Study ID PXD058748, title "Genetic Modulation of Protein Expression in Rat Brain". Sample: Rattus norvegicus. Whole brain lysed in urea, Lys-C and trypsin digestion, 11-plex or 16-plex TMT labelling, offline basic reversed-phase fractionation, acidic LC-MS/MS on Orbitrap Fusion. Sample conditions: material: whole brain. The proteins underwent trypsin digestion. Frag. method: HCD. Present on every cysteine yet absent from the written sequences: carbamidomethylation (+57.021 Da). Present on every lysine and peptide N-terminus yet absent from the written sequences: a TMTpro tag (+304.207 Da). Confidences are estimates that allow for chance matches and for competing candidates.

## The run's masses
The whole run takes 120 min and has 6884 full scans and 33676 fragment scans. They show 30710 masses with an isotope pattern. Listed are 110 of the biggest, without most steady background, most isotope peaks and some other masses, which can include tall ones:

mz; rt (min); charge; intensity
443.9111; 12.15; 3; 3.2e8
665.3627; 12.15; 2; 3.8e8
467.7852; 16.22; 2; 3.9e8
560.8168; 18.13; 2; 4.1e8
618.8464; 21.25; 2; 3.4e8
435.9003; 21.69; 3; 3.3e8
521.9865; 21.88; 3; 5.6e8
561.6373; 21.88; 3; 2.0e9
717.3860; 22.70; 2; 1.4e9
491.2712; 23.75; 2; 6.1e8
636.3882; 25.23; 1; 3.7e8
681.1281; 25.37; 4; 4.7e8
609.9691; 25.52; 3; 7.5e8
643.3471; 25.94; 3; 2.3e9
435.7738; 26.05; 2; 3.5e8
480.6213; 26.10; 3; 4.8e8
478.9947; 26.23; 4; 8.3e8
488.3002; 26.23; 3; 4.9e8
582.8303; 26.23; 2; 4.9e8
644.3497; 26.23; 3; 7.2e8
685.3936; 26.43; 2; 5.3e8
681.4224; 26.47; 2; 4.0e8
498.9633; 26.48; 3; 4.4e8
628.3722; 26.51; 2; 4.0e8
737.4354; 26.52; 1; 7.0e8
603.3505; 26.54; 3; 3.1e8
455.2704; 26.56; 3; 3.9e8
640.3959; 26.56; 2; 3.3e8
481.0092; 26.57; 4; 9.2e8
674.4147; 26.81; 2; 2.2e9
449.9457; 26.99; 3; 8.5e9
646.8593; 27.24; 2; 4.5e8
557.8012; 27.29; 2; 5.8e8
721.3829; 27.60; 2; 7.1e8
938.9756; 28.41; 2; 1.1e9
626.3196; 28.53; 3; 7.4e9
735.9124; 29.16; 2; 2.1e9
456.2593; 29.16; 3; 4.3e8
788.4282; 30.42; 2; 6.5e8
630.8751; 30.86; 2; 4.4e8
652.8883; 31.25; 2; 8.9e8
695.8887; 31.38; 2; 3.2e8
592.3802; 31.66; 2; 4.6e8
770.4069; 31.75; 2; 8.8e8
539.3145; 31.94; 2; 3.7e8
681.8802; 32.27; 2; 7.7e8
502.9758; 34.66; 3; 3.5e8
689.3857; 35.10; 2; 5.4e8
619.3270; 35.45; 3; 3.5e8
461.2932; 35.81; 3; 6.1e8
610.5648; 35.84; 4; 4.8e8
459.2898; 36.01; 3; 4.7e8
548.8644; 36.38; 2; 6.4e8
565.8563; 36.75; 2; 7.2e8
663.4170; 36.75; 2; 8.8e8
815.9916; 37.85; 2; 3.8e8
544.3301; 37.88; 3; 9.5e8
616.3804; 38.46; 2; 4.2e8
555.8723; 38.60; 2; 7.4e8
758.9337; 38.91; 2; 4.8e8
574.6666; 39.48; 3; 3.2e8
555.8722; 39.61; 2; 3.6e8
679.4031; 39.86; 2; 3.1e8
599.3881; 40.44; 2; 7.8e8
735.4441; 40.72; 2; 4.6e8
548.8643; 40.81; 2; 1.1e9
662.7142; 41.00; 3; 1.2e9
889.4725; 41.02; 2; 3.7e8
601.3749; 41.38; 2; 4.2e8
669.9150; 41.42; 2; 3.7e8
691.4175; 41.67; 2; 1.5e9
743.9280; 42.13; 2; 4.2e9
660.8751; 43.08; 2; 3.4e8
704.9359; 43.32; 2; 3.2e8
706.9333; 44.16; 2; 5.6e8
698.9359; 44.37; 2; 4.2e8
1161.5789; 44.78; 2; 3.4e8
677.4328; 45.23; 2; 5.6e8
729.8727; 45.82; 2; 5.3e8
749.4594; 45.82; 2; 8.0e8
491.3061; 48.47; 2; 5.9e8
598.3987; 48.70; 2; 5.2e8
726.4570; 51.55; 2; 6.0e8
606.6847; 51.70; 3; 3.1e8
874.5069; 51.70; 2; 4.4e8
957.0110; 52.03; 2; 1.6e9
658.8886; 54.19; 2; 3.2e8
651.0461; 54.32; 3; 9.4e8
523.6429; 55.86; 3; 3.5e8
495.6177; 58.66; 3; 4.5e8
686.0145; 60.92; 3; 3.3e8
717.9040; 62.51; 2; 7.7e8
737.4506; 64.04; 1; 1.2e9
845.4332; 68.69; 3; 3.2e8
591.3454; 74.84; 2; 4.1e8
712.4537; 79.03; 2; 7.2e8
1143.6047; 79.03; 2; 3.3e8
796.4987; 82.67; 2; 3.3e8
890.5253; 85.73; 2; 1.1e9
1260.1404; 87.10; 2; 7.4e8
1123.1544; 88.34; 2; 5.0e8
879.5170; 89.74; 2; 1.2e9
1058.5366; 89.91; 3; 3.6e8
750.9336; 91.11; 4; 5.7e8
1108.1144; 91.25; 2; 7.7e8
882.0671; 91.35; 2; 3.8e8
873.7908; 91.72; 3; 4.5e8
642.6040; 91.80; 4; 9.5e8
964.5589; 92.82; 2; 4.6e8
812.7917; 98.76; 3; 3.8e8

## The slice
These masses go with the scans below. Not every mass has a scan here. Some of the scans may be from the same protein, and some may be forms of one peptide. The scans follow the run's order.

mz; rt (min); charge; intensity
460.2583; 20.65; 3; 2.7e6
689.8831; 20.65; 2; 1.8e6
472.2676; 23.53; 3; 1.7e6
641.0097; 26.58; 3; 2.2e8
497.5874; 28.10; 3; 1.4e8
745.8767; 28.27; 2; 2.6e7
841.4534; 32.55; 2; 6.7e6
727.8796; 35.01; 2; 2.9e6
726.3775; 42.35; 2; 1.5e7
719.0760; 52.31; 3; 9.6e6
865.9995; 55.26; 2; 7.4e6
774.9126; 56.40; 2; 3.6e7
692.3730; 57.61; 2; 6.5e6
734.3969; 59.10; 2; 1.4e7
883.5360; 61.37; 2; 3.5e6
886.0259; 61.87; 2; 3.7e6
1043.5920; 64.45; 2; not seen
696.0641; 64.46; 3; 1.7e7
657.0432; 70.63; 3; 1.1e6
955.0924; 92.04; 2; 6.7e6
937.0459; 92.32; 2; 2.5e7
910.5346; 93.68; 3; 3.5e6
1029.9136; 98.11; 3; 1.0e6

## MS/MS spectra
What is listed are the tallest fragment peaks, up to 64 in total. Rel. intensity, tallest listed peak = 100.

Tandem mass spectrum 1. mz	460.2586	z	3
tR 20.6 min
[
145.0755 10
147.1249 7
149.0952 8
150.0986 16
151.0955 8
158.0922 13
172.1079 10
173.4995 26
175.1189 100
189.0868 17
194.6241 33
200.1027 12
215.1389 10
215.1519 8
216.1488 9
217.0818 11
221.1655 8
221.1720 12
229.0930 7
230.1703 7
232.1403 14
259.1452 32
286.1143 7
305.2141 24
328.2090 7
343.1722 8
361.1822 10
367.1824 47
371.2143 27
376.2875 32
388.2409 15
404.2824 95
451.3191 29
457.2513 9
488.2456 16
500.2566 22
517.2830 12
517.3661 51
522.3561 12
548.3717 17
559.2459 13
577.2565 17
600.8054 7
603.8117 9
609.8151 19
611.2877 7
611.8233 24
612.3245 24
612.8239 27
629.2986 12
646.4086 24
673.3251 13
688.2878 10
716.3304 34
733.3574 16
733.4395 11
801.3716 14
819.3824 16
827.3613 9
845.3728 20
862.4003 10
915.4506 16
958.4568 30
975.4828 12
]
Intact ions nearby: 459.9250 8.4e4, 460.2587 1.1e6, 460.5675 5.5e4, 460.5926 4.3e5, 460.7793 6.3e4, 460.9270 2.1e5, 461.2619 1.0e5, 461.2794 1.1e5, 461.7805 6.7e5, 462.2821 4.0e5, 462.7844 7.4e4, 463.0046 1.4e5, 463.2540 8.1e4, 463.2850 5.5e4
Call: VLESEEGRR
Certainty: firm
Other possibilities: n/a
Source protein: Sphingomyelin phosphodiesterase 3 (Smpd3, O35049)
Interpreted peaks:
158.0922 y(1)-NH3
175.1189 y(1)
189.0868 internal-ES-CO
194.6241 y(3)^2
217.0818 internal-ES
259.1452 y(4)^2
305.2141 intact tag
343.1722 internal-EGR
367.1824 y(6)^2
371.2143 y(3)-NH3
376.2875 a(1)
388.2409 y(3)
404.2824 b(1)
488.2456 y(8)^2
500.2566 y(4)-NH3
517.2830 y(4)
517.3661 b(2)
629.2986 y(5)-NH3
646.4086 b(3)
716.3304 y(6)-NH3
733.3574 y(6)
733.4395 b(4)
845.3728 y(7)-NH3
862.4003 y(7)
958.4568 y(8)-NH3
975.4828 y(8)

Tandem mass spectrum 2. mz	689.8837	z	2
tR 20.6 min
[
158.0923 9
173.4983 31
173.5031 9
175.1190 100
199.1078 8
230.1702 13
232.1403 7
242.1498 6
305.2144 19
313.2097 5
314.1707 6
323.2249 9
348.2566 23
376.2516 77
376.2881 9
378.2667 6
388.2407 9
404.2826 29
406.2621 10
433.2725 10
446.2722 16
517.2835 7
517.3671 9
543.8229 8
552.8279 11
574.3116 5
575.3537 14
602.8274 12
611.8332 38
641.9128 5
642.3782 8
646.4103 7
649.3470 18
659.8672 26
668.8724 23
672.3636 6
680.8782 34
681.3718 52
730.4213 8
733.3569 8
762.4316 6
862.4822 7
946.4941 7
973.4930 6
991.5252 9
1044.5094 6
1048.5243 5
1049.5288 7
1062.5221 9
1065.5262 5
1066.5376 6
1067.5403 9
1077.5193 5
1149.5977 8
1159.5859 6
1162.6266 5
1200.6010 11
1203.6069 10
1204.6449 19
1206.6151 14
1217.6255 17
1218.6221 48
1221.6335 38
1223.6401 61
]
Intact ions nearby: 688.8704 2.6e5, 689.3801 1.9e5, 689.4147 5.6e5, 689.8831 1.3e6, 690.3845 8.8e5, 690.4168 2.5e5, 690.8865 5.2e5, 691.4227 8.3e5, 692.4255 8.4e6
The same neutral mass as scan 1, at another charge and at about the same time. Shared peaks include scan 1's b(1), b(2), b(3), y(1), y(3), y(4) and y(6).
Call: VLESEEGRR
Certainty: good
Other possibilities: n/a
Source protein: Sphingomyelin phosphodiesterase 3 (Smpd3, O35049)
Interpreted peaks:
158.0923 y(1)-NH3
175.1190 y(1)
305.2144 intact tag
313.2097 y(2)-H2O
376.2881 a(1)
388.2407 y(3)
404.2826 b(1)
517.2835 y(4)
517.3671 b(2)
602.8274 b(8)^2
646.4103 b(3)
680.8782 precursor-H2O^2
681.3718 precursor-NH3^2
733.3569 y(6)
862.4822 b(5)
991.5252 b(6)
1204.6449 b(8)

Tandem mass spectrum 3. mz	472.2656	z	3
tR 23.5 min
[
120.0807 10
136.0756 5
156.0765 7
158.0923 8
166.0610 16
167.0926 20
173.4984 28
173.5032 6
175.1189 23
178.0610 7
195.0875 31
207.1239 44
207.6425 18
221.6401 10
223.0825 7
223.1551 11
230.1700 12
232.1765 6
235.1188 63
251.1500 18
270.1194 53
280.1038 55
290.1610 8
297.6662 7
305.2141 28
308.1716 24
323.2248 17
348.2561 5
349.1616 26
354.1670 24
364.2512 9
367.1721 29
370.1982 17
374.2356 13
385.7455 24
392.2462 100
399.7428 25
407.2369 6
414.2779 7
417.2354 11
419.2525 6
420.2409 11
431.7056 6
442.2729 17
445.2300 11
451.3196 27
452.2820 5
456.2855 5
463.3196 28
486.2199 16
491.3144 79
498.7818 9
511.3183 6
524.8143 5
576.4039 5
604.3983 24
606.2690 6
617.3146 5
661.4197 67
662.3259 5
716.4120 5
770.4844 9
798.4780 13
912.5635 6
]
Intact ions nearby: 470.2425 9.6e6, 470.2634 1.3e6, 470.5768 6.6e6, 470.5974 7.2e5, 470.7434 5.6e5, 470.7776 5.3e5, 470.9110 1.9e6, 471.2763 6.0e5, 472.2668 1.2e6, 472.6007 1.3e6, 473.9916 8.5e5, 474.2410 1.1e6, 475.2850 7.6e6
Call: SVIGHLHPHGG
Certainty: firm
Other possibilities: n/a
Source protein: Isocitrate dehydrogenase [NAD] subunit beta, mitochondrial (Idh3B, Q68FX0)
Interpreted peaks:
270.1194 y(3)
305.2141 intact tag
308.1716 internal-IGH
349.1616 y(4)-H2O
364.2512 a(1)
367.1721 y(4)
392.2462 b(1)
399.7428 b(5)^2
407.2369 internal-VIGH
445.2300 internal-GHLH
456.2855 b(6)^2
463.3196 a(2)
491.3144 b(2)
524.8143 b(7)^2
576.4039 a(3)
604.3983 b(3)
617.3146 y(6)
661.4197 b(4)
770.4844 a(5)
798.4780 b(5)

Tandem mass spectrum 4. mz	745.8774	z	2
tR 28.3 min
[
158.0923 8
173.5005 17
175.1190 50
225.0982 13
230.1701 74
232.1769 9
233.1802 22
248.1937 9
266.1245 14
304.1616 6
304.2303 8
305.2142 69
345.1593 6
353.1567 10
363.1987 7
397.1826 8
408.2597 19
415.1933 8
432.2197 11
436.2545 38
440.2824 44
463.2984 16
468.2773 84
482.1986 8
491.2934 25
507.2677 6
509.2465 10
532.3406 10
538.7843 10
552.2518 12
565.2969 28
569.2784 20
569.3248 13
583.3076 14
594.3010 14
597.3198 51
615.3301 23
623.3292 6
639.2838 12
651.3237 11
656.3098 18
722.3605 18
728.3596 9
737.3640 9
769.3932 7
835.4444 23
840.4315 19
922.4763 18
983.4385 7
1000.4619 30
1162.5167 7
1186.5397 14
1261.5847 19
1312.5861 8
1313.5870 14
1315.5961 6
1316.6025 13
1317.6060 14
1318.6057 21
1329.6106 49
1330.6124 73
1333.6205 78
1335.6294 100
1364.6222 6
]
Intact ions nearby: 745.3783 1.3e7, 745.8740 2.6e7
Call: WCALSHQER
Certainty: firm
Other possibilities: n/a
Source protein: Serotransferrin (Tf, P12346)
Interpreted peaks:
158.0923 y(1)-NH3
175.1190 y(1)
304.1616 y(2)
305.2142 intact tag
345.1593 internal-CAL
353.1567 internal-SHQ
415.1933 y(3)-NH3
432.2197 y(3)
463.2984 a(1)
482.1986 internal-SHQE
491.2934 b(1)
552.2518 y(4)-NH3
569.2784 y(4)
594.3010 b(7)^2
623.3292 a(2)
639.2838 y(5)-NH3
651.3237 b(2)
656.3098 y(5)
722.3605 b(3)
737.3640 precursor-NH3^2
769.3932 y(6)
835.4444 b(4)
840.4315 y(7)
922.4763 b(5)
983.4385 y(8)-NH3
1000.4619 y(8)

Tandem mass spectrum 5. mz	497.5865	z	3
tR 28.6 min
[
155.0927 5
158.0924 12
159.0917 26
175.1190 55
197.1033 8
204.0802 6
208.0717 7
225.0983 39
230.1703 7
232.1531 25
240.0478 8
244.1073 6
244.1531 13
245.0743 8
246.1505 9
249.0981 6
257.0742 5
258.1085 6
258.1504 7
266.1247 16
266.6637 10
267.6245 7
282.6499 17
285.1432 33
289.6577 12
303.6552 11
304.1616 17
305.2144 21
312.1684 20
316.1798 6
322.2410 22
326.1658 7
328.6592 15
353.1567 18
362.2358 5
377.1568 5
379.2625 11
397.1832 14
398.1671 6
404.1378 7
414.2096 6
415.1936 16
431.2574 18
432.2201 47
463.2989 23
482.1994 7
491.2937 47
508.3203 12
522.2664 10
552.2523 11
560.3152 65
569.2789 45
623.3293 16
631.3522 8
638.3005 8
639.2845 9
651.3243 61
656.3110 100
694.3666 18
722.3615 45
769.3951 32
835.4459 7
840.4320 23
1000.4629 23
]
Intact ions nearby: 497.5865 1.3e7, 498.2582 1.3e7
The same neutral mass as scan 4, at another charge and at about the same time. The peaks in common include scan 4's y(1), y(2), y(3), y(4), y(5), y(6), y(7) and y(8).
Call: WCALSHQER
Certainty: firm
Other possibilities: n/a
Source protein: Serotransferrin (Tf, P12346)
Interpreted peaks:
158.0924 y(1)-NH3
159.0917 imm. W
175.1190 y(1)
197.1033 internal-SH-CO
225.0983 internal-SH
258.1085 internal-QE
266.1247 internal-HQ
285.1432 y(4)^2
304.1616 y(2)
305.2144 intact tag
328.6592 y(5)^2
353.1567 internal-SHQ
414.2096 y(3)-H2O
415.1936 y(3)-NH3
432.2201 y(3)
463.2989 a(1)
482.1994 internal-SHQE
491.2937 b(1)
552.2523 y(4)-NH3
569.2789 y(4)
623.3293 a(2)
638.3005 y(5)-H2O
639.2845 y(5)-NH3
651.3243 b(2)
656.3110 y(5)
694.3666 a(3)
722.3615 b(3)
769.3951 y(6)
835.4459 b(4)
840.4320 y(7)
1000.4629 y(8)

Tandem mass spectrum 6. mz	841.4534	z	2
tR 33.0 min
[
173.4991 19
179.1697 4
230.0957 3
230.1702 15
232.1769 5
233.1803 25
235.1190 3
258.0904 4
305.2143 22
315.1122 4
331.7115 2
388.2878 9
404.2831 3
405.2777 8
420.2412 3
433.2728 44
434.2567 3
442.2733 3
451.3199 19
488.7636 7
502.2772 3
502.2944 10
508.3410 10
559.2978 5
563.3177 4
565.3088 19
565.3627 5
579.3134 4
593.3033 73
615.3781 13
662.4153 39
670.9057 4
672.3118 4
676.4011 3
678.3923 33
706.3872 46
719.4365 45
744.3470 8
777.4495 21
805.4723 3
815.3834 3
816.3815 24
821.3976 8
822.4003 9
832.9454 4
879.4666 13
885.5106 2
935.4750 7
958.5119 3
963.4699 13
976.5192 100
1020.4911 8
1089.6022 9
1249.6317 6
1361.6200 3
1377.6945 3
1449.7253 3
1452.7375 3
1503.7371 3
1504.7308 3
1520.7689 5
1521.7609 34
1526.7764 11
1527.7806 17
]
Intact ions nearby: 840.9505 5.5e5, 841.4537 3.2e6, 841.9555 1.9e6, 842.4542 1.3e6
Call: QCLPCGPGGK
Certainty: firm
Other possibilities: n/a
Source protein: Vasopressin-neurophysin 2-copeptin (Avp, P01186)
Interpreted peaks:
230.0957 internal-PC-CO
258.0904 internal-PC
305.2143 intact tag
315.1122 internal-PCG
405.2777 a(1)
433.2728 b(1)
451.3199 y(1)
488.7636 y(7)^2
508.3410 y(2)
565.3088 a(2)
565.3627 y(3)
593.3033 b(2)
662.4153 y(4)
678.3923 a(3)
706.3872 b(3)
719.4365 y(5)
832.9454 precursor-NH3^2
879.4666 y(6)
935.4750 a(5)
963.4699 b(5)
976.5192 y(7)
1020.4911 b(6)
1089.6022 y(8)
1249.6317 y(9)

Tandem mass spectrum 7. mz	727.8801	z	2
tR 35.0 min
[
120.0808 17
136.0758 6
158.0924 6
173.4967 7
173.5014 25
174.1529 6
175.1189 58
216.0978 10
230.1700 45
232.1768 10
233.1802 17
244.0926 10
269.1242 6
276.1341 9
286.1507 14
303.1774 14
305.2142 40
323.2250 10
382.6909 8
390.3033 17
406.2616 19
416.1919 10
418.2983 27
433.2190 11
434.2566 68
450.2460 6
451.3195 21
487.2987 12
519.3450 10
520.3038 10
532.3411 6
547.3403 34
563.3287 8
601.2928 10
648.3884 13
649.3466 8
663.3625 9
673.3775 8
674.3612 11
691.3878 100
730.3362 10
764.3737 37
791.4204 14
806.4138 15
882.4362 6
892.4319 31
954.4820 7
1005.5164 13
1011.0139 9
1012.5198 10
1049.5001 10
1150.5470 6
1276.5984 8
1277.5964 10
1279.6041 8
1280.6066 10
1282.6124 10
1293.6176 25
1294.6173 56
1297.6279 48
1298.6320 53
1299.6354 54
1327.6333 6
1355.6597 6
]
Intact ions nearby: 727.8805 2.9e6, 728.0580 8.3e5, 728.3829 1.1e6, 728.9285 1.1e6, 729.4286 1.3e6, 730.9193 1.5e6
Call: TNEDQLFQR
Certainty: firm
Other possibilities: n/a
Source protein: Calcium homeostasis modulator protein 2 (Calhm2, Q5RJQ8)
Interpreted peaks:
120.0808 imm. F
158.0924 y(1)-NH3
175.1189 y(1)
286.1507 y(2)-NH3
303.1774 y(2)
305.2142 intact tag
406.2616 b(1)
433.2190 y(3)-NH3
450.2460 y(3)
520.3038 b(2)
563.3287 y(4)
649.3466 b(3)
674.3612 y(5)-NH3
691.3878 y(5)
764.3737 b(4)
806.4138 y(6)
892.4319 b(5)
1005.5164 b(6)
1049.5001 y(8)

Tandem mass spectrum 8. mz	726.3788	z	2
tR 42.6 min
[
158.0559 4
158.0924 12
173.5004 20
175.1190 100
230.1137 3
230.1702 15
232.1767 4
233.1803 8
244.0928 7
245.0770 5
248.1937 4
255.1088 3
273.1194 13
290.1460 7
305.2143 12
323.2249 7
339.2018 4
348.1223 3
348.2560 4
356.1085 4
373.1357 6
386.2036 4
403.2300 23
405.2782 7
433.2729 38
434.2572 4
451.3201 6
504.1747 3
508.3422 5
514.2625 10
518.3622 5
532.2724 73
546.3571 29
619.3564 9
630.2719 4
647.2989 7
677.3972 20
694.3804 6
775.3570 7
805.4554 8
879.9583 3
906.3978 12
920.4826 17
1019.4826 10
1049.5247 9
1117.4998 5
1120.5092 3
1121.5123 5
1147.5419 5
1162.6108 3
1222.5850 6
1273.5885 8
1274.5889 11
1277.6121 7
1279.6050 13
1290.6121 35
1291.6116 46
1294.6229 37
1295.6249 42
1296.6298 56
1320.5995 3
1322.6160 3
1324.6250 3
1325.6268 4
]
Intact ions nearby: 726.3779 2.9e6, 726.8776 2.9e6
Call: QLMQDELDR
Certainty: firm
Other possibilities: n/a
Source protein: Unconventional myosin-Va (Myo5a, Q9QYF3)
Interpreted peaks:
158.0924 y(1)-NH3
175.1190 y(1)
244.0928 internal-QD
245.0770 internal-DE
273.1194 y(2)-NH3
290.1460 y(2)
305.2143 intact tag
373.1357 internal-QDE
386.2036 y(3)-NH3
403.2300 y(3)
405.2782 a(1)
433.2729 b(1)
504.1747 internal-MQDE
514.2625 y(4)-H2O
518.3622 a(2)
532.2724 y(4)
546.3571 b(2)
630.2719 y(5)-NH3
647.2989 y(5)
677.3972 b(3)
775.3570 y(6)
805.4554 b(4)
906.3978 y(7)
920.4826 b(5)
1019.4826 y(8)
1049.5247 b(6)
1162.6108 b(7)

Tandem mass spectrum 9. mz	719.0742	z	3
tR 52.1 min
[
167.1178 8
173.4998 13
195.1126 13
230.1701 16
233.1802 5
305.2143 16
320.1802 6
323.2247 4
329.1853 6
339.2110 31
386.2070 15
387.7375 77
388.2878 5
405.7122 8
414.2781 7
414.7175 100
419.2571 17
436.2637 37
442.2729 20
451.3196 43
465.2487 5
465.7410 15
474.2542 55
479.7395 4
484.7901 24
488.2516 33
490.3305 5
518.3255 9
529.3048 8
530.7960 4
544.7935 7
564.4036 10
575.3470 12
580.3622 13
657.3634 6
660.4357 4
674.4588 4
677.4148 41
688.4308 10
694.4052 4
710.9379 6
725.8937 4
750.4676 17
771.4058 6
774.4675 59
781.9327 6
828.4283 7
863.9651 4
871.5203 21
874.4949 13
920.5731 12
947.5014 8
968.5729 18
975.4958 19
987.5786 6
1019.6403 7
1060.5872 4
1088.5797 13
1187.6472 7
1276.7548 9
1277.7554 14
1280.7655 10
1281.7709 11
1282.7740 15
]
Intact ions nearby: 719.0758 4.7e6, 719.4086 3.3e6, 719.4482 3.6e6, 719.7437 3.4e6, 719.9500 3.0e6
Call: HSQNGFIVPPPPEK
Certainty: firm
Other possibilities: n/a
Source protein: Sorting nexin-1 (Snx1, Q99N27)
Interpreted peaks:
167.1178 internal-PP-CO
195.1126 internal-PP
305.2143 intact tag
320.1802 b(3)-H2O^2
329.1853 b(3)^2
339.2110 y(3)^2
386.2070 b(4)^2
387.7375 y(4)^2
405.7122 b(5)-H2O^2
414.2781 a(1)
414.7175 b(5)^2
436.2637 y(5)^2
442.2729 b(1)
451.3196 y(1)
479.7395 b(6)-NH3^2
484.7901 y(6)^2
488.2516 b(6)^2
529.3048 b(2)
544.7935 b(7)^2
580.3622 y(2)
657.3634 b(3)
677.4148 y(3)
771.4058 b(4)
774.4675 y(4)
828.4283 b(5)
871.5203 y(5)
947.5014 a(6)
968.5729 y(6)
975.4958 b(6)
1060.5872 a(7)
1088.5797 b(7)
1187.6472 b(8)

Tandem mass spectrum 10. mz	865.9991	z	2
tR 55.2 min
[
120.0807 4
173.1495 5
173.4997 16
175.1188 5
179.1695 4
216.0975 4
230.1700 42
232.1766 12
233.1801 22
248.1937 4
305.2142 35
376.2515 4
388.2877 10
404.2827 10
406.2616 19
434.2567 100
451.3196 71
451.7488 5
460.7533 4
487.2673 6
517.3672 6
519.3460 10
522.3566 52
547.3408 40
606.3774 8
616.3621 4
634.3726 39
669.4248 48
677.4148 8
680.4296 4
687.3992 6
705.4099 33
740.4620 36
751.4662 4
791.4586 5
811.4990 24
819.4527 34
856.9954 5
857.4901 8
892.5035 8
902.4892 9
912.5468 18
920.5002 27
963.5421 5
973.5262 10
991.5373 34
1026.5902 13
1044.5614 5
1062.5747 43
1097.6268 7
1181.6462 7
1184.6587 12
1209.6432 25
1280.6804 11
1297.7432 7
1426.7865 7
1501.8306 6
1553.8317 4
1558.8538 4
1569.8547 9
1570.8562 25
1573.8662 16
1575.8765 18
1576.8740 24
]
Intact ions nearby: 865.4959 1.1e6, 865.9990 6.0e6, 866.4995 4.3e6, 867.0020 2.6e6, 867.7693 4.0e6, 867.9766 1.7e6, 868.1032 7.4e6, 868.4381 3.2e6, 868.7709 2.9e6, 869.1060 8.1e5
Call: ELSANTAAFAK
Certainty: firm
Other possibilities: n/a
Source protein: Sorting nexin-2 (Snx2, F7ENB2)
Interpreted peaks:
120.0807 imm. F
216.0975 internal-NT
305.2142 intact tag
406.2616 a(1)
434.2567 b(1)
451.3196 y(1)
519.3460 a(2)
522.3566 y(2)
547.3408 b(2)
606.3774 a(3)
616.3621 b(3)-H2O
634.3726 b(3)
669.4248 y(3)
677.4148 a(4)
687.3992 b(4)-H2O
705.4099 b(4)
740.4620 y(4)
791.4586 a(5)
811.4990 y(5)
819.4527 b(5)
856.9954 precursor-H2O^2
857.4901 precursor-NH3^2
892.5035 a(6)
902.4892 b(6)-H2O
912.5468 y(6)
920.5002 b(6)
963.5421 a(7)
973.5262 b(7)-H2O
991.5373 b(7)
1026.5902 y(7)
1044.5614 b(8)-H2O
1062.5747 b(8)
1097.6268 y(8)
1181.6462 a(9)
1184.6587 y(9)
1209.6432 b(9)
1280.6804 b(10)
1297.7432 y(10)

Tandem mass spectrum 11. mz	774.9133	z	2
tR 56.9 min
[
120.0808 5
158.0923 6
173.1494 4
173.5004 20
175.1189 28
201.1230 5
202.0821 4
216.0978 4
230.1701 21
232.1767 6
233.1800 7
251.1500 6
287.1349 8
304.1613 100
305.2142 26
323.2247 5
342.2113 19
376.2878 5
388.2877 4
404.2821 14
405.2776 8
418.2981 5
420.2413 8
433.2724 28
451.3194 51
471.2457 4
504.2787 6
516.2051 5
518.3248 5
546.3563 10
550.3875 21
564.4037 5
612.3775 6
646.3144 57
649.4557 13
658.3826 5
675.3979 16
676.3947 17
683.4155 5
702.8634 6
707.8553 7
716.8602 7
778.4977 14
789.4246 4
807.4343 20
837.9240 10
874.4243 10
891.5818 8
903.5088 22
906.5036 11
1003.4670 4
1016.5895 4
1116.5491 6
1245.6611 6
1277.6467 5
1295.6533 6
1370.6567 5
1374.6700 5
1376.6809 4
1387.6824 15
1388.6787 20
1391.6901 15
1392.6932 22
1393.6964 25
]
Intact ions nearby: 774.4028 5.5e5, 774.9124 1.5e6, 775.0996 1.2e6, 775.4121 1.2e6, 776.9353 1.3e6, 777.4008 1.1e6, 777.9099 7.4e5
Call: QLELDLNDER
Certainty: firm
Other possibilities: n/a
Source protein: Unconventional myosin-Va (Myo5a, Q9QYF3)
Interpreted peaks:
158.0923 y(1)-NH3
175.1189 y(1)
287.1349 y(2)-NH3
304.1613 y(2)
305.2142 intact tag
405.2776 a(1)
433.2724 b(1)
471.2457 internal-LELD
516.2051 y(4)-NH3
546.3563 b(2)
646.3144 y(5)
675.3979 b(3)
874.4243 y(7)
903.5088 b(5)
1003.4670 y(8)
1016.5895 b(6)
1116.5491 y(9)
1245.6611 b(8)

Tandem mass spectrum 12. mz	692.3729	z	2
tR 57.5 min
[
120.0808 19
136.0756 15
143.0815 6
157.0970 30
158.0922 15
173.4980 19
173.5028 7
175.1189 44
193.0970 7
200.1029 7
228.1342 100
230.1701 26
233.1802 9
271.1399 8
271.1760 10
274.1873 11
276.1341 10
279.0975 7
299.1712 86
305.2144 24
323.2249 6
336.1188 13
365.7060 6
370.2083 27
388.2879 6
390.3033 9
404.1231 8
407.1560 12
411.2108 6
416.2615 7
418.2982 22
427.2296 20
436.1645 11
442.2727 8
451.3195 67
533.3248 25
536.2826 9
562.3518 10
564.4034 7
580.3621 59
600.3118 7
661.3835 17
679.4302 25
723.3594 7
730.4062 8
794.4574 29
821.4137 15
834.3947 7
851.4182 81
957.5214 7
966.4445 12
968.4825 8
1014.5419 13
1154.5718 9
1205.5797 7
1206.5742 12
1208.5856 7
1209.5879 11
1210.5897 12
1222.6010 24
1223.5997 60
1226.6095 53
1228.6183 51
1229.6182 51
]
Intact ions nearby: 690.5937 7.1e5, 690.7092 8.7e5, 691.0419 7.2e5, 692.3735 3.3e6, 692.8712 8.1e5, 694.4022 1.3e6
Call: LDQCFQLR
Certainty: firm
Other possibilities: n/a
Source protein: Triple functional domain protein (Trio, F1M0Z1) (or a close relative)
Interpreted peaks:
120.0808 imm. F
158.0922 y(1)-NH3
175.1189 y(1)
271.1760 y(2)-NH3
305.2144 intact tag
390.3033 a(1)
404.1231 internal-DQC
416.2615 y(3)
418.2982 b(1)
436.1645 internal-QCF
533.3248 b(2)
661.3835 b(3)
723.3594 y(5)
821.4137 b(4)
834.3947 y(6)-NH3
851.4182 y(6)
966.4445 y(7)
968.4825 b(5)

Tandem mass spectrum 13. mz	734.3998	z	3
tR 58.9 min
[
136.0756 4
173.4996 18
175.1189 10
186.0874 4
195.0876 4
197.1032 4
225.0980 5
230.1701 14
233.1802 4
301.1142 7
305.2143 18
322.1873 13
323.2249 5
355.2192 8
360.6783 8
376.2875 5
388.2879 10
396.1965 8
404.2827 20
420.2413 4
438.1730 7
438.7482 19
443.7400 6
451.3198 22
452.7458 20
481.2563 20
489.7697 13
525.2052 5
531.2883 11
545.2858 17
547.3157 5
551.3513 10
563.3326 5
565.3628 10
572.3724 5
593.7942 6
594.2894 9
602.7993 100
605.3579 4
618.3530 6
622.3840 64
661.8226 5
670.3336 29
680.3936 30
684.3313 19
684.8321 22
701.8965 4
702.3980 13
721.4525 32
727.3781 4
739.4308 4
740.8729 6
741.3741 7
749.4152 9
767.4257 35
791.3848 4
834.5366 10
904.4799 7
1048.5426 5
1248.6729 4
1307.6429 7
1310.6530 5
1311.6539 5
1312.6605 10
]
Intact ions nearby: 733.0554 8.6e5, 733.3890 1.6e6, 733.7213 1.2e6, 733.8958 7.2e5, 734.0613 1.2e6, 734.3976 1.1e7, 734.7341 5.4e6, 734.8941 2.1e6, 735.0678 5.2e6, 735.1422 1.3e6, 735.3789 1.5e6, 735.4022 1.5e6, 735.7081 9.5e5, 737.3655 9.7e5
Call: VFESHGQDYLVGNK
Certainty: firm
Other possibilities: n/a
Source protein: Glutathione S-transferase A6 (Gsta6, Q6AXY0)
Interpreted peaks:
136.0756 imm. Y
186.0874 internal-GQ
195.0876 internal-HG
197.1032 internal-SH-CO
225.0980 internal-SH
301.1142 internal-GQD
305.2143 intact tag
376.2875 a(1)
404.2827 b(1)
438.1730 internal-HGQD
443.7400 b(5)-H2O^2
451.3198 y(1)
452.7458 b(5)^2
481.2563 b(6)^2
545.2858 b(7)^2
551.3513 b(2)
565.3628 y(2)
593.7942 b(8)-H2O^2
594.2894 b(8)-NH3^2
602.7993 b(8)^2
605.3579 y(3)-NH3
622.3840 y(3)
680.3936 b(3)
684.3313 b(9)^2
684.8321 b(9)^2 13C
721.4525 y(4)
739.4308 a(4)
740.8729 b(10)^2
741.3741 b(10)^2 13C
749.4152 b(4)-H2O
767.4257 b(4)
834.5366 y(5)
904.4799 b(5)

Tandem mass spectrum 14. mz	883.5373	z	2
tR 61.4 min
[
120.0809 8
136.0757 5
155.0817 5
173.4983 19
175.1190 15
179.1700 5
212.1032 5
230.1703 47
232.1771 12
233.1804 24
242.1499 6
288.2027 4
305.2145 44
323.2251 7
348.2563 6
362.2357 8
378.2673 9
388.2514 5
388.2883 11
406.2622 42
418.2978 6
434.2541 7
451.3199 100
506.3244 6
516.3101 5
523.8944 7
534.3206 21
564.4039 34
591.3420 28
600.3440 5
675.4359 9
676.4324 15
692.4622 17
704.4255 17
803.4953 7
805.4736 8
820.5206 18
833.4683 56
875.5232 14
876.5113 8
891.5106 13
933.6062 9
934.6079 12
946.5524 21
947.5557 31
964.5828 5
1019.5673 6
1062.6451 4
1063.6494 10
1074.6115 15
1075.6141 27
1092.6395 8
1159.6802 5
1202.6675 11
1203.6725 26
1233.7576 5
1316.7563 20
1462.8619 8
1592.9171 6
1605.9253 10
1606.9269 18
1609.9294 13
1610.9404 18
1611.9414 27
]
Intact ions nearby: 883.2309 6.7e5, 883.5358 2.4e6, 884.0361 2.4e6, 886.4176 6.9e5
Call: TQGLELQQIK
Certainty: firm
Other possibilities: n/a
Source protein: PX domain-containing protein kinase-like protein (Pxk, Q4FZZ1)
Interpreted peaks:
242.1499 internal-LQ
305.2145 intact tag
378.2673 a(1)
406.2622 b(1)
451.3199 y(1)
506.3244 a(2)
516.3101 b(2)-H2O
534.3206 b(2)
564.4039 y(2)
591.3420 b(3)
675.4359 y(3)-NH3
676.4324 a(4)
692.4622 y(3)
704.4255 b(4)
803.4953 y(4)-NH3
805.4736 a(5)
820.5206 y(4)
833.4683 b(5)
933.6062 y(5)
946.5524 b(6)
1062.6451 y(6)
1074.6115 b(7)
1202.6675 b(8)

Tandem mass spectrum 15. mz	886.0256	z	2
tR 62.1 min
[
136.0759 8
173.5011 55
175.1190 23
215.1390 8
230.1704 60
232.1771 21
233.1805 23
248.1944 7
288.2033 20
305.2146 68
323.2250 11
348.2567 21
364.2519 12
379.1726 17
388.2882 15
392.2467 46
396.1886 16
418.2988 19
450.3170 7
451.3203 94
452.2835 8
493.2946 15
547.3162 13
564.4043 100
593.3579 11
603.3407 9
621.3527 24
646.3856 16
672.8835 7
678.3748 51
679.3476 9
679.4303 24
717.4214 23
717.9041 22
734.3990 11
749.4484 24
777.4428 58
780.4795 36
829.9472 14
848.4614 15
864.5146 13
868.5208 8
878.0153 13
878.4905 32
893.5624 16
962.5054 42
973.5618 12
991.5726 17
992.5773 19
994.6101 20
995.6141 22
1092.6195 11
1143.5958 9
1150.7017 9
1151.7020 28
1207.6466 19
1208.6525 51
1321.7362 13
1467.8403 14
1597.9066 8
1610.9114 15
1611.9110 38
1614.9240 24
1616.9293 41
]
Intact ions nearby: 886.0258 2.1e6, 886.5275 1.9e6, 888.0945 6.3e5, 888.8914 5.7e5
Call: STQGVTLTDLK
Certainty: firm
Other possibilities: n/a
Source protein: Protein phosphatase 1 regulatory subunit (Ppp1r12c, A0A0G2K4R1)
Interpreted peaks:
215.1390 internal-TL
305.2146 intact tag
364.2519 a(1)
392.2467 b(1)
451.3203 y(1)
493.2946 b(2)
564.4043 y(2)
593.3579 a(3)
603.3407 b(3)-H2O
621.3527 b(3)
678.3748 b(4)
679.4303 y(3)
749.4484 a(5)
777.4428 b(5)
780.4795 y(4)
878.4905 b(6)
893.5624 y(5)
973.5618 b(7)-H2O
991.5726 b(7)
992.5773 b(7) 13C
994.6101 y(6)
995.6141 y(6) 13C
1092.6195 b(8)
1150.7017 y(8)
1207.6466 b(9)

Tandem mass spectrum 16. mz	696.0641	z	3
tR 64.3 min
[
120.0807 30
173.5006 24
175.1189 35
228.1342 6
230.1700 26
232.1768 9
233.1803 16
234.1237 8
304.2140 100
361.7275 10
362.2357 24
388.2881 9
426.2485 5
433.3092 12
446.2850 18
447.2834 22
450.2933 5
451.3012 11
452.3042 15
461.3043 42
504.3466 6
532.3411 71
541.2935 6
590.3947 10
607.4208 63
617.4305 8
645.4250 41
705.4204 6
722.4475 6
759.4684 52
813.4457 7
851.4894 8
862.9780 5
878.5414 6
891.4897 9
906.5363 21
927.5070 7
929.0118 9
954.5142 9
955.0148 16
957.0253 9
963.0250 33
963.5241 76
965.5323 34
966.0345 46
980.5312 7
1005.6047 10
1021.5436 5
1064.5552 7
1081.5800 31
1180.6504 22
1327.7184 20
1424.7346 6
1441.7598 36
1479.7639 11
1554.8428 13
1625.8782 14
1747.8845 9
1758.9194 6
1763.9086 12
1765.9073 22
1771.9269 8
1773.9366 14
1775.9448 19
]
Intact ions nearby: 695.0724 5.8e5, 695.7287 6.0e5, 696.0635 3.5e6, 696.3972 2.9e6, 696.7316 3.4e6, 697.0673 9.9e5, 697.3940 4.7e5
Call: GVAINFVTEEDKR
Certainty: firm
Other possibilities: n/a
Source protein: Eukaryotic initiation factor 4A-II (Eif4a2, Q5RKI1)
Interpreted peaks:
120.0807 imm. F
175.1189 y(1)
228.1342 internal-IN
304.2140 y(2)^2
361.7275 y(3)^2
362.2357 b(1)
426.2485 y(4)^2
433.3092 a(2)
461.3043 b(2)
504.3466 a(3)
532.3411 b(3)
541.2935 y(6)^2
590.3947 y(2)-NH3
607.4208 y(2)
617.4305 a(4)
645.4250 b(4)
705.4204 y(3)-NH3
722.4475 y(3)
759.4684 b(5)
813.4457 y(11)^2
851.4894 y(4)
862.9780 y(12)^2
878.5414 a(6)
906.5363 b(6)
980.5312 y(5)
1005.6047 b(7)
1064.5552 y(6)-NH3
1081.5800 y(6)
1180.6504 y(7)
1327.7184 y(8)
1424.7346 y(9)-NH3
1441.7598 y(9)
1479.7639 b(11)
1554.8428 y(10)
1625.8782 y(11)

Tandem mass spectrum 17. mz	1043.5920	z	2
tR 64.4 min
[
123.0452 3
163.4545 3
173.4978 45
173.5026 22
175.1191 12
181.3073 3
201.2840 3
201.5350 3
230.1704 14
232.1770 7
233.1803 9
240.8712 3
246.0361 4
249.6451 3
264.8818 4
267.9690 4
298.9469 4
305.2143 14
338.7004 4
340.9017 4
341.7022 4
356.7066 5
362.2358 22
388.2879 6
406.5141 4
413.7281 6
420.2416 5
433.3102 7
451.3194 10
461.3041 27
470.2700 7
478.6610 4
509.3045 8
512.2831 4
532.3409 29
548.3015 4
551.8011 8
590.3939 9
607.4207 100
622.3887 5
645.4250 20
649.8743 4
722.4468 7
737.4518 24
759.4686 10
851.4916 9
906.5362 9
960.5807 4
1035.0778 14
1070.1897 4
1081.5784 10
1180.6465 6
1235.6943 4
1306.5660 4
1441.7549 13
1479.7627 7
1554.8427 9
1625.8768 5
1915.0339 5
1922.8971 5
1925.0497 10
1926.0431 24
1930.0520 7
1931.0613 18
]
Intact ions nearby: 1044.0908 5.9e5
The same neutral mass as scan 16, in a different charge state and at about the same time. Recurring here: scan 16's y(2), y(3), y(4), y(6), y(7), y(9), y(10) and y(11).
Call: GVAINFVTEEDKR
Certainty: firm
Other possibilities: n/a
Source protein: Eukaryotic initiation factor 4A-II (Eif4a2, Q5RKI1)
Interpreted peaks:
175.1191 y(1)
305.2143 intact tag
362.2358 b(1)
433.3102 a(2)
461.3041 b(2)
532.3409 b(3)
590.3939 y(2)-NH3
607.4207 y(2)
645.4250 b(4)
722.4468 y(3)
759.4686 b(5)
851.4916 y(4)
906.5362 b(6)
1035.0778 precursor-NH3^2
1081.5784 y(6)
1180.6465 y(7)
1235.6943 b(9)
1441.7549 y(9)
1479.7627 b(11)
1554.8427 y(10)
1625.8768 y(11)

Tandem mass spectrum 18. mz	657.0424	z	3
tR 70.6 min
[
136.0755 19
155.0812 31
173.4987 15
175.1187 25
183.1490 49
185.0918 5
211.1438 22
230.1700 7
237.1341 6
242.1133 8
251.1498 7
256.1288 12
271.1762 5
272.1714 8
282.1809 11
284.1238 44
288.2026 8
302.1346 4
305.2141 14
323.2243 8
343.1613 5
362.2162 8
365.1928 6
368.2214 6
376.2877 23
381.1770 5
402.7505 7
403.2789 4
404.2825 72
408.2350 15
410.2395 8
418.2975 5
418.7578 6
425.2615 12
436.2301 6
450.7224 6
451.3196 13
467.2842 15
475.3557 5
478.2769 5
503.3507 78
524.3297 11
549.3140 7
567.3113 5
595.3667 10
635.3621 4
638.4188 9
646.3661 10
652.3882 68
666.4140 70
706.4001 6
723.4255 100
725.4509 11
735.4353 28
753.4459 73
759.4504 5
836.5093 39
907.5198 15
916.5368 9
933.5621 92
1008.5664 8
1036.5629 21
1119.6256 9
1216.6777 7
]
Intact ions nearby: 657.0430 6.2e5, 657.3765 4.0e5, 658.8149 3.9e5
Call: VVYSPGEPLAGAVHLR
Certainty: firm
Other possibilities: n/a
Source protein: Arrestin domain-containing protein 1 (Arrdc1, B0BNL6)
Interpreted peaks:
136.0755 imm. Y
155.0812 internal-PG
175.1187 y(1)
183.1490 internal-PL-CO
185.0918 internal-SP
211.1438 internal-PL
237.1341 internal-VH
242.1133 internal-SPG
251.1498 internal-HL
271.1762 y(2)-NH3
282.1809 internal-PLA
284.1238 internal-PGE
288.2026 y(2)
305.2141 intact tag
362.2162 y(7)^2
365.1928 internal-GAVH
376.2877 a(1)
381.1770 internal-PGEP
404.2825 b(1)
408.2350 y(3)-NH3
410.2395 internal-PLAGA
418.7578 y(8)^2
425.2615 y(3)
467.2842 y(9)^2
475.3557 a(2)
503.3507 b(2)
524.3297 y(4)
595.3667 y(5)
635.3621 y(6)-NH3
638.4188 a(3)
652.3882 y(6)
666.4140 b(3)
706.4001 y(7)-NH3
723.4255 y(7)
725.4509 a(4)
735.4353 b(4)-H2O
753.4459 b(4)
836.5093 y(8)
907.5198 b(6)
916.5368 y(9)-NH3
933.5621 y(9)
1008.5664 a(7)
1036.5629 b(7)
1119.6256 y(11)
1216.6777 y(12)

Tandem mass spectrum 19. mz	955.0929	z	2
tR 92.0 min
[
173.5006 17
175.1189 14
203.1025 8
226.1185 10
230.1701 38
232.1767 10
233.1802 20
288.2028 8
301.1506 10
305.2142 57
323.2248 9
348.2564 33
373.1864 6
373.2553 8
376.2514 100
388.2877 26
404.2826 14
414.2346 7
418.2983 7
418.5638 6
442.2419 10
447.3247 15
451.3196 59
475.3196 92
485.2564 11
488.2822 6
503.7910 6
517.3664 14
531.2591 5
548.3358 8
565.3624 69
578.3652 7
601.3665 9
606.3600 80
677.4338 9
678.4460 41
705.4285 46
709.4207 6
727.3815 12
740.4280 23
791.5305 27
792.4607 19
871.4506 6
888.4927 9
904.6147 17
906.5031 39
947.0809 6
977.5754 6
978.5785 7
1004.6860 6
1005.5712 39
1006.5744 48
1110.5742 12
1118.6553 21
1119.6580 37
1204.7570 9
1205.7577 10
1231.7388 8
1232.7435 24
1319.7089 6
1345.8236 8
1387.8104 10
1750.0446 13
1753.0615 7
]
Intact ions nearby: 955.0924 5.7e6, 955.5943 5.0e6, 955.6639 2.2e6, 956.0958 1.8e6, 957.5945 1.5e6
Call: AVMVSNVLLINK
Certainty: firm
Other possibilities: n/a
Source protein: Guanine deaminase (Gda, Q9WTT6)
Interpreted peaks:
301.1506 internal-VSN
305.2142 intact tag
348.2564 a(1)
376.2514 b(1)
414.2346 internal-SNVL
447.3247 a(2)
451.3196 y(1)
475.3196 b(2)
548.3358 y(2)-NH3
565.3624 y(2)
578.3652 a(3)
606.3600 b(3)
677.4338 a(4)
678.4460 y(3)
705.4285 b(4)
709.4207 y(10)-NH3^2
791.5305 y(4)
792.4607 b(5)
888.4927 b(6)-H2O
904.6147 y(5)
906.5031 b(6)
977.5754 a(7)
978.5785 a(7) 13C
1005.5712 b(7)
1006.5744 b(7) 13C
1118.6553 b(8)
1204.7570 y(8)
1205.7577 y(8) 13C
1231.7388 b(9)

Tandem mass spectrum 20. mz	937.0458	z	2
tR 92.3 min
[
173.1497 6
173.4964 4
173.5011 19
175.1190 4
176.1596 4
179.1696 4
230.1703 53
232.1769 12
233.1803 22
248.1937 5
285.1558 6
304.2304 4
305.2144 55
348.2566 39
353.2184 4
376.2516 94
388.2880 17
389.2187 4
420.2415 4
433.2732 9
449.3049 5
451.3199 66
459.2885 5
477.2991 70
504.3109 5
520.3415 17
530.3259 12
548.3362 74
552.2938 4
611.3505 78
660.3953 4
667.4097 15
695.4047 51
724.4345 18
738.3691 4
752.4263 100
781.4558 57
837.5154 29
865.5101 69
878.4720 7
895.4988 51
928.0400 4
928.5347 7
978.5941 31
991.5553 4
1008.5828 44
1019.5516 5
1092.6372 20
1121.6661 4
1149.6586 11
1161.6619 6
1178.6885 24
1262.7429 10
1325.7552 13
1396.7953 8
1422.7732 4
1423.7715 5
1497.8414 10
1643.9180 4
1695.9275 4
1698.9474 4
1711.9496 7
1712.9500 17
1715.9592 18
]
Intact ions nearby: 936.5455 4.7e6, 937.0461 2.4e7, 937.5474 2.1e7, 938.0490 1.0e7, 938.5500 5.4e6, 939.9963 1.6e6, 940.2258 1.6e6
Call: ATAFGILNGLCK
Certainty: firm
Other possibilities: n/a
Source protein: Synaptic vesicle glycoprotein 2B (Sv2b, Q63564)
Interpreted peaks:
285.1558 internal-LNG
305.2144 intact tag
348.2566 a(1)
376.2516 b(1)
389.2187 internal-AFGI
449.3049 a(2)
451.3199 y(1)
459.2885 b(2)-H2O
477.2991 b(2)
520.3415 a(3)
530.3259 b(3)-H2O
548.3362 b(3)
611.3505 y(2)
667.4097 a(4)
695.4047 b(4)
724.4345 y(3)
752.4263 b(5)
781.4558 y(4)
837.5154 a(6)
865.5101 b(6)
878.4720 y(5)-NH3
895.4988 y(5)
928.0400 precursor-H2O^2
928.5347 precursor-NH3^2
978.5941 b(7)
991.5553 y(6)-NH3
1008.5828 y(6)
1092.6372 b(8)
1121.6661 y(7)
1149.6586 b(9)
1161.6619 y(8)-NH3
1178.6885 y(8)
1262.7429 b(10)
1325.7552 y(9)
1396.7953 y(10)
1422.7732 b(11)
1423.7715 b(11) 13C
1497.8414 y(11)

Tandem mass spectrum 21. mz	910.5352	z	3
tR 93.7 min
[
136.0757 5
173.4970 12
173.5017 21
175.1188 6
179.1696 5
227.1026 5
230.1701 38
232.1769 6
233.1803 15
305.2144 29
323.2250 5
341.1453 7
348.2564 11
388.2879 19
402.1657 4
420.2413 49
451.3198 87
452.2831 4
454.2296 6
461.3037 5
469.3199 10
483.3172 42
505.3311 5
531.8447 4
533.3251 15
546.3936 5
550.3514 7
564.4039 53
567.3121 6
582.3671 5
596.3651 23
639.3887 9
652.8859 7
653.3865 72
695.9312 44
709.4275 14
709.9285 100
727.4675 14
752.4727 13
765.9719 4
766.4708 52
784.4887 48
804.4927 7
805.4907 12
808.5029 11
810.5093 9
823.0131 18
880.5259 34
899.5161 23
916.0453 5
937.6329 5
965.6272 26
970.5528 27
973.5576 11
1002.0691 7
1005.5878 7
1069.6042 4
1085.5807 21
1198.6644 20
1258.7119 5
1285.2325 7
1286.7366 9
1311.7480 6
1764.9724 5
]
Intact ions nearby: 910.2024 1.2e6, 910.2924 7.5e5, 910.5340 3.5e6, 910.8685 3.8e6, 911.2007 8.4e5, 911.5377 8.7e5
Call: DLKPENLILDADGYLK
Certainty: firm
Other possibilities: n/a
Source protein: cGMP-dependent protein kinase 2 (Prkg2, Q64595)
Interpreted peaks:
136.0757 imm. Y
227.1026 internal-PE
305.2144 intact tag
341.1453 internal-PEN
420.2413 b(1)
451.3198 y(1)
454.2296 internal-PENL
483.3172 b(3)^2
505.3311 a(2)
531.8447 b(4)^2
533.3251 b(2)
546.3936 y(2)-H2O
564.4039 y(2)
567.3121 internal-PENLI
596.3651 b(5)^2
653.3865 b(6)^2
709.9285 b(7)^2
727.4675 y(3)
766.4708 b(8)^2
784.4887 y(4)
823.0131 b(9)^2
880.5259 b(10)^2
899.5161 y(5)
916.0453 b(11)^2
937.6329 a(3)
965.6272 b(3)
970.5528 y(6)
973.5576 b(12)^2
1002.0691 b(13)^2
1085.5807 y(7)
1198.6644 y(8)
1311.7480 y(9)
1764.9724 y(13)

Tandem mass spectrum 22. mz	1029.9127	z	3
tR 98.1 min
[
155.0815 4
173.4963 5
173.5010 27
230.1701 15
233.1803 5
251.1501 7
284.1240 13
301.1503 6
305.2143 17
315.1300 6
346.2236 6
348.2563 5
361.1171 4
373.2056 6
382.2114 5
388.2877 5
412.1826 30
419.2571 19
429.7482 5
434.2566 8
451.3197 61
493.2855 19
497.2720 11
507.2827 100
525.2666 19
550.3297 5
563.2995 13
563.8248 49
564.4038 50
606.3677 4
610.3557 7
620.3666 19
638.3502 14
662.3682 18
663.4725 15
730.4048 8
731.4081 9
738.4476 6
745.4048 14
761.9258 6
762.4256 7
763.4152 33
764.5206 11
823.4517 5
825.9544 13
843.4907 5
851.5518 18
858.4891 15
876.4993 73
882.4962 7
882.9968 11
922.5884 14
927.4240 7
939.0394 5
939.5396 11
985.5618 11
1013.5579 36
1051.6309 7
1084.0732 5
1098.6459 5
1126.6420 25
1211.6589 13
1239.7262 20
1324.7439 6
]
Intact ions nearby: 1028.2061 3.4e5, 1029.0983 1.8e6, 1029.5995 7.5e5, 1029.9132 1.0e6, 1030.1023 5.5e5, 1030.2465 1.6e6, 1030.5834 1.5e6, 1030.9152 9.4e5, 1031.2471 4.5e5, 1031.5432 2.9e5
Call: EEVTLHLLPGEQLLCEASTVLK
Certainty: firm
Other possibilities: n/a
Source protein: Myotubularin-related protein 12 (Mtmr12, Q5FVM6)
Interpreted peaks:
155.0815 internal-PG
251.1501 internal-LH
284.1240 internal-PGE
305.2143 intact tag
315.1300 internal-GEQ
361.1171 internal-CEA
412.1826 internal-PGEQ
434.2566 b(1)
451.3197 y(1)
507.2827 b(6)^2
525.2666 internal-PGEQL
563.2995 b(2)
563.8248 b(7)^2
564.4038 y(2)
620.3666 b(8)^2
638.3502 internal-PGEQLL
662.3682 b(3)
663.4725 y(3)
745.4048 b(4)-H2O
761.9258 b(11)^2
762.4256 b(11)^2 13C
763.4152 b(4)
764.5206 y(4)
825.9544 b(12)^2
851.5518 y(5)
858.4891 b(5)-H2O
876.4993 b(5)
882.4962 b(13)^2
882.9968 b(13)^2 13C
922.5884 y(6)
939.0394 b(14)^2
939.5396 b(14)^2 13C
985.5618 a(6)
1013.5579 b(6)
1051.6309 y(7)
1098.6459 a(7)
1126.6420 b(7)
1211.6589 y(8)
1239.7262 b(8)
1324.7439 y(9)

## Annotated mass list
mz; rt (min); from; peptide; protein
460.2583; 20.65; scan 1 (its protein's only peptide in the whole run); VLESEEGRR; Smpd3 (rests on one peptide)
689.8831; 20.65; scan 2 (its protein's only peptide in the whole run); VLESEEGRR; Smpd3 (rests on one peptide)
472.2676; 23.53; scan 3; SVIGHLHPHGG; Idh3B
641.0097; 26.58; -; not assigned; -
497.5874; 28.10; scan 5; WCALSHQER; Tf
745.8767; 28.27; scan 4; WCALSHQER; Tf
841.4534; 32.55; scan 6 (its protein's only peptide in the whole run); QCLPCGPGGK; Avp (rests on one peptide)
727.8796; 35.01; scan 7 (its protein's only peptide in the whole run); TNEDQLFQR; Calhm2 (rests on one peptide)
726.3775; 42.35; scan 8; QLMQDELDR; Myo5a
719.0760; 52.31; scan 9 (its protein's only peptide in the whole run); HSQNGFIVPPPPEK; Snx1 (rests on one peptide)
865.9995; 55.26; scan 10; ELSANTAAFAK; Snx2
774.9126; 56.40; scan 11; QLELDLNDER; Myo5a
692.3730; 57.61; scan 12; LDQCFQLR; Trio (or a close relative)
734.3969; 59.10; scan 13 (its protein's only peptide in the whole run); VFESHGQDYLVGNK; Gsta6 (rests on one peptide)
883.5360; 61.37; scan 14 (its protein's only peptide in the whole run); TQGLELQQIK; Pxk (rests on one peptide)
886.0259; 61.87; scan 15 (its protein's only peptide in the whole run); STQGVTLTDLK; Ppp1r12c (rests on one peptide)
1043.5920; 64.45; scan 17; GVAINFVTEEDKR; Eif4a2
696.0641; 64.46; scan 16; GVAINFVTEEDKR; Eif4a2
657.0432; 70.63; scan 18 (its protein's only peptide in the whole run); VVYSPGEPLAGAVHLR; Arrdc1 (rests on one peptide)
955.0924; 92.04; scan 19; AVMVSNVLLINK; Gda
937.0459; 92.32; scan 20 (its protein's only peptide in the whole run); ATAFGILNGLCK; Sv2b (rests on one peptide)
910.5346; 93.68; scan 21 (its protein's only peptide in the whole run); DLKPENLILDADGYLK; Prkg2 (rests on one peptide)
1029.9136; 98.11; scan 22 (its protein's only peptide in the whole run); EEVTLHLLPGEQLLCEASTVLK; Mtmr12 (rests on one peptide)

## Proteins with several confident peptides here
- Scans 8 and 11: 2 peptides of Unconventional myosin-Va (Myo5a, Q9QYF3). These scans cover residues 1066-1075 and 1170-1178 of its 1828 residues.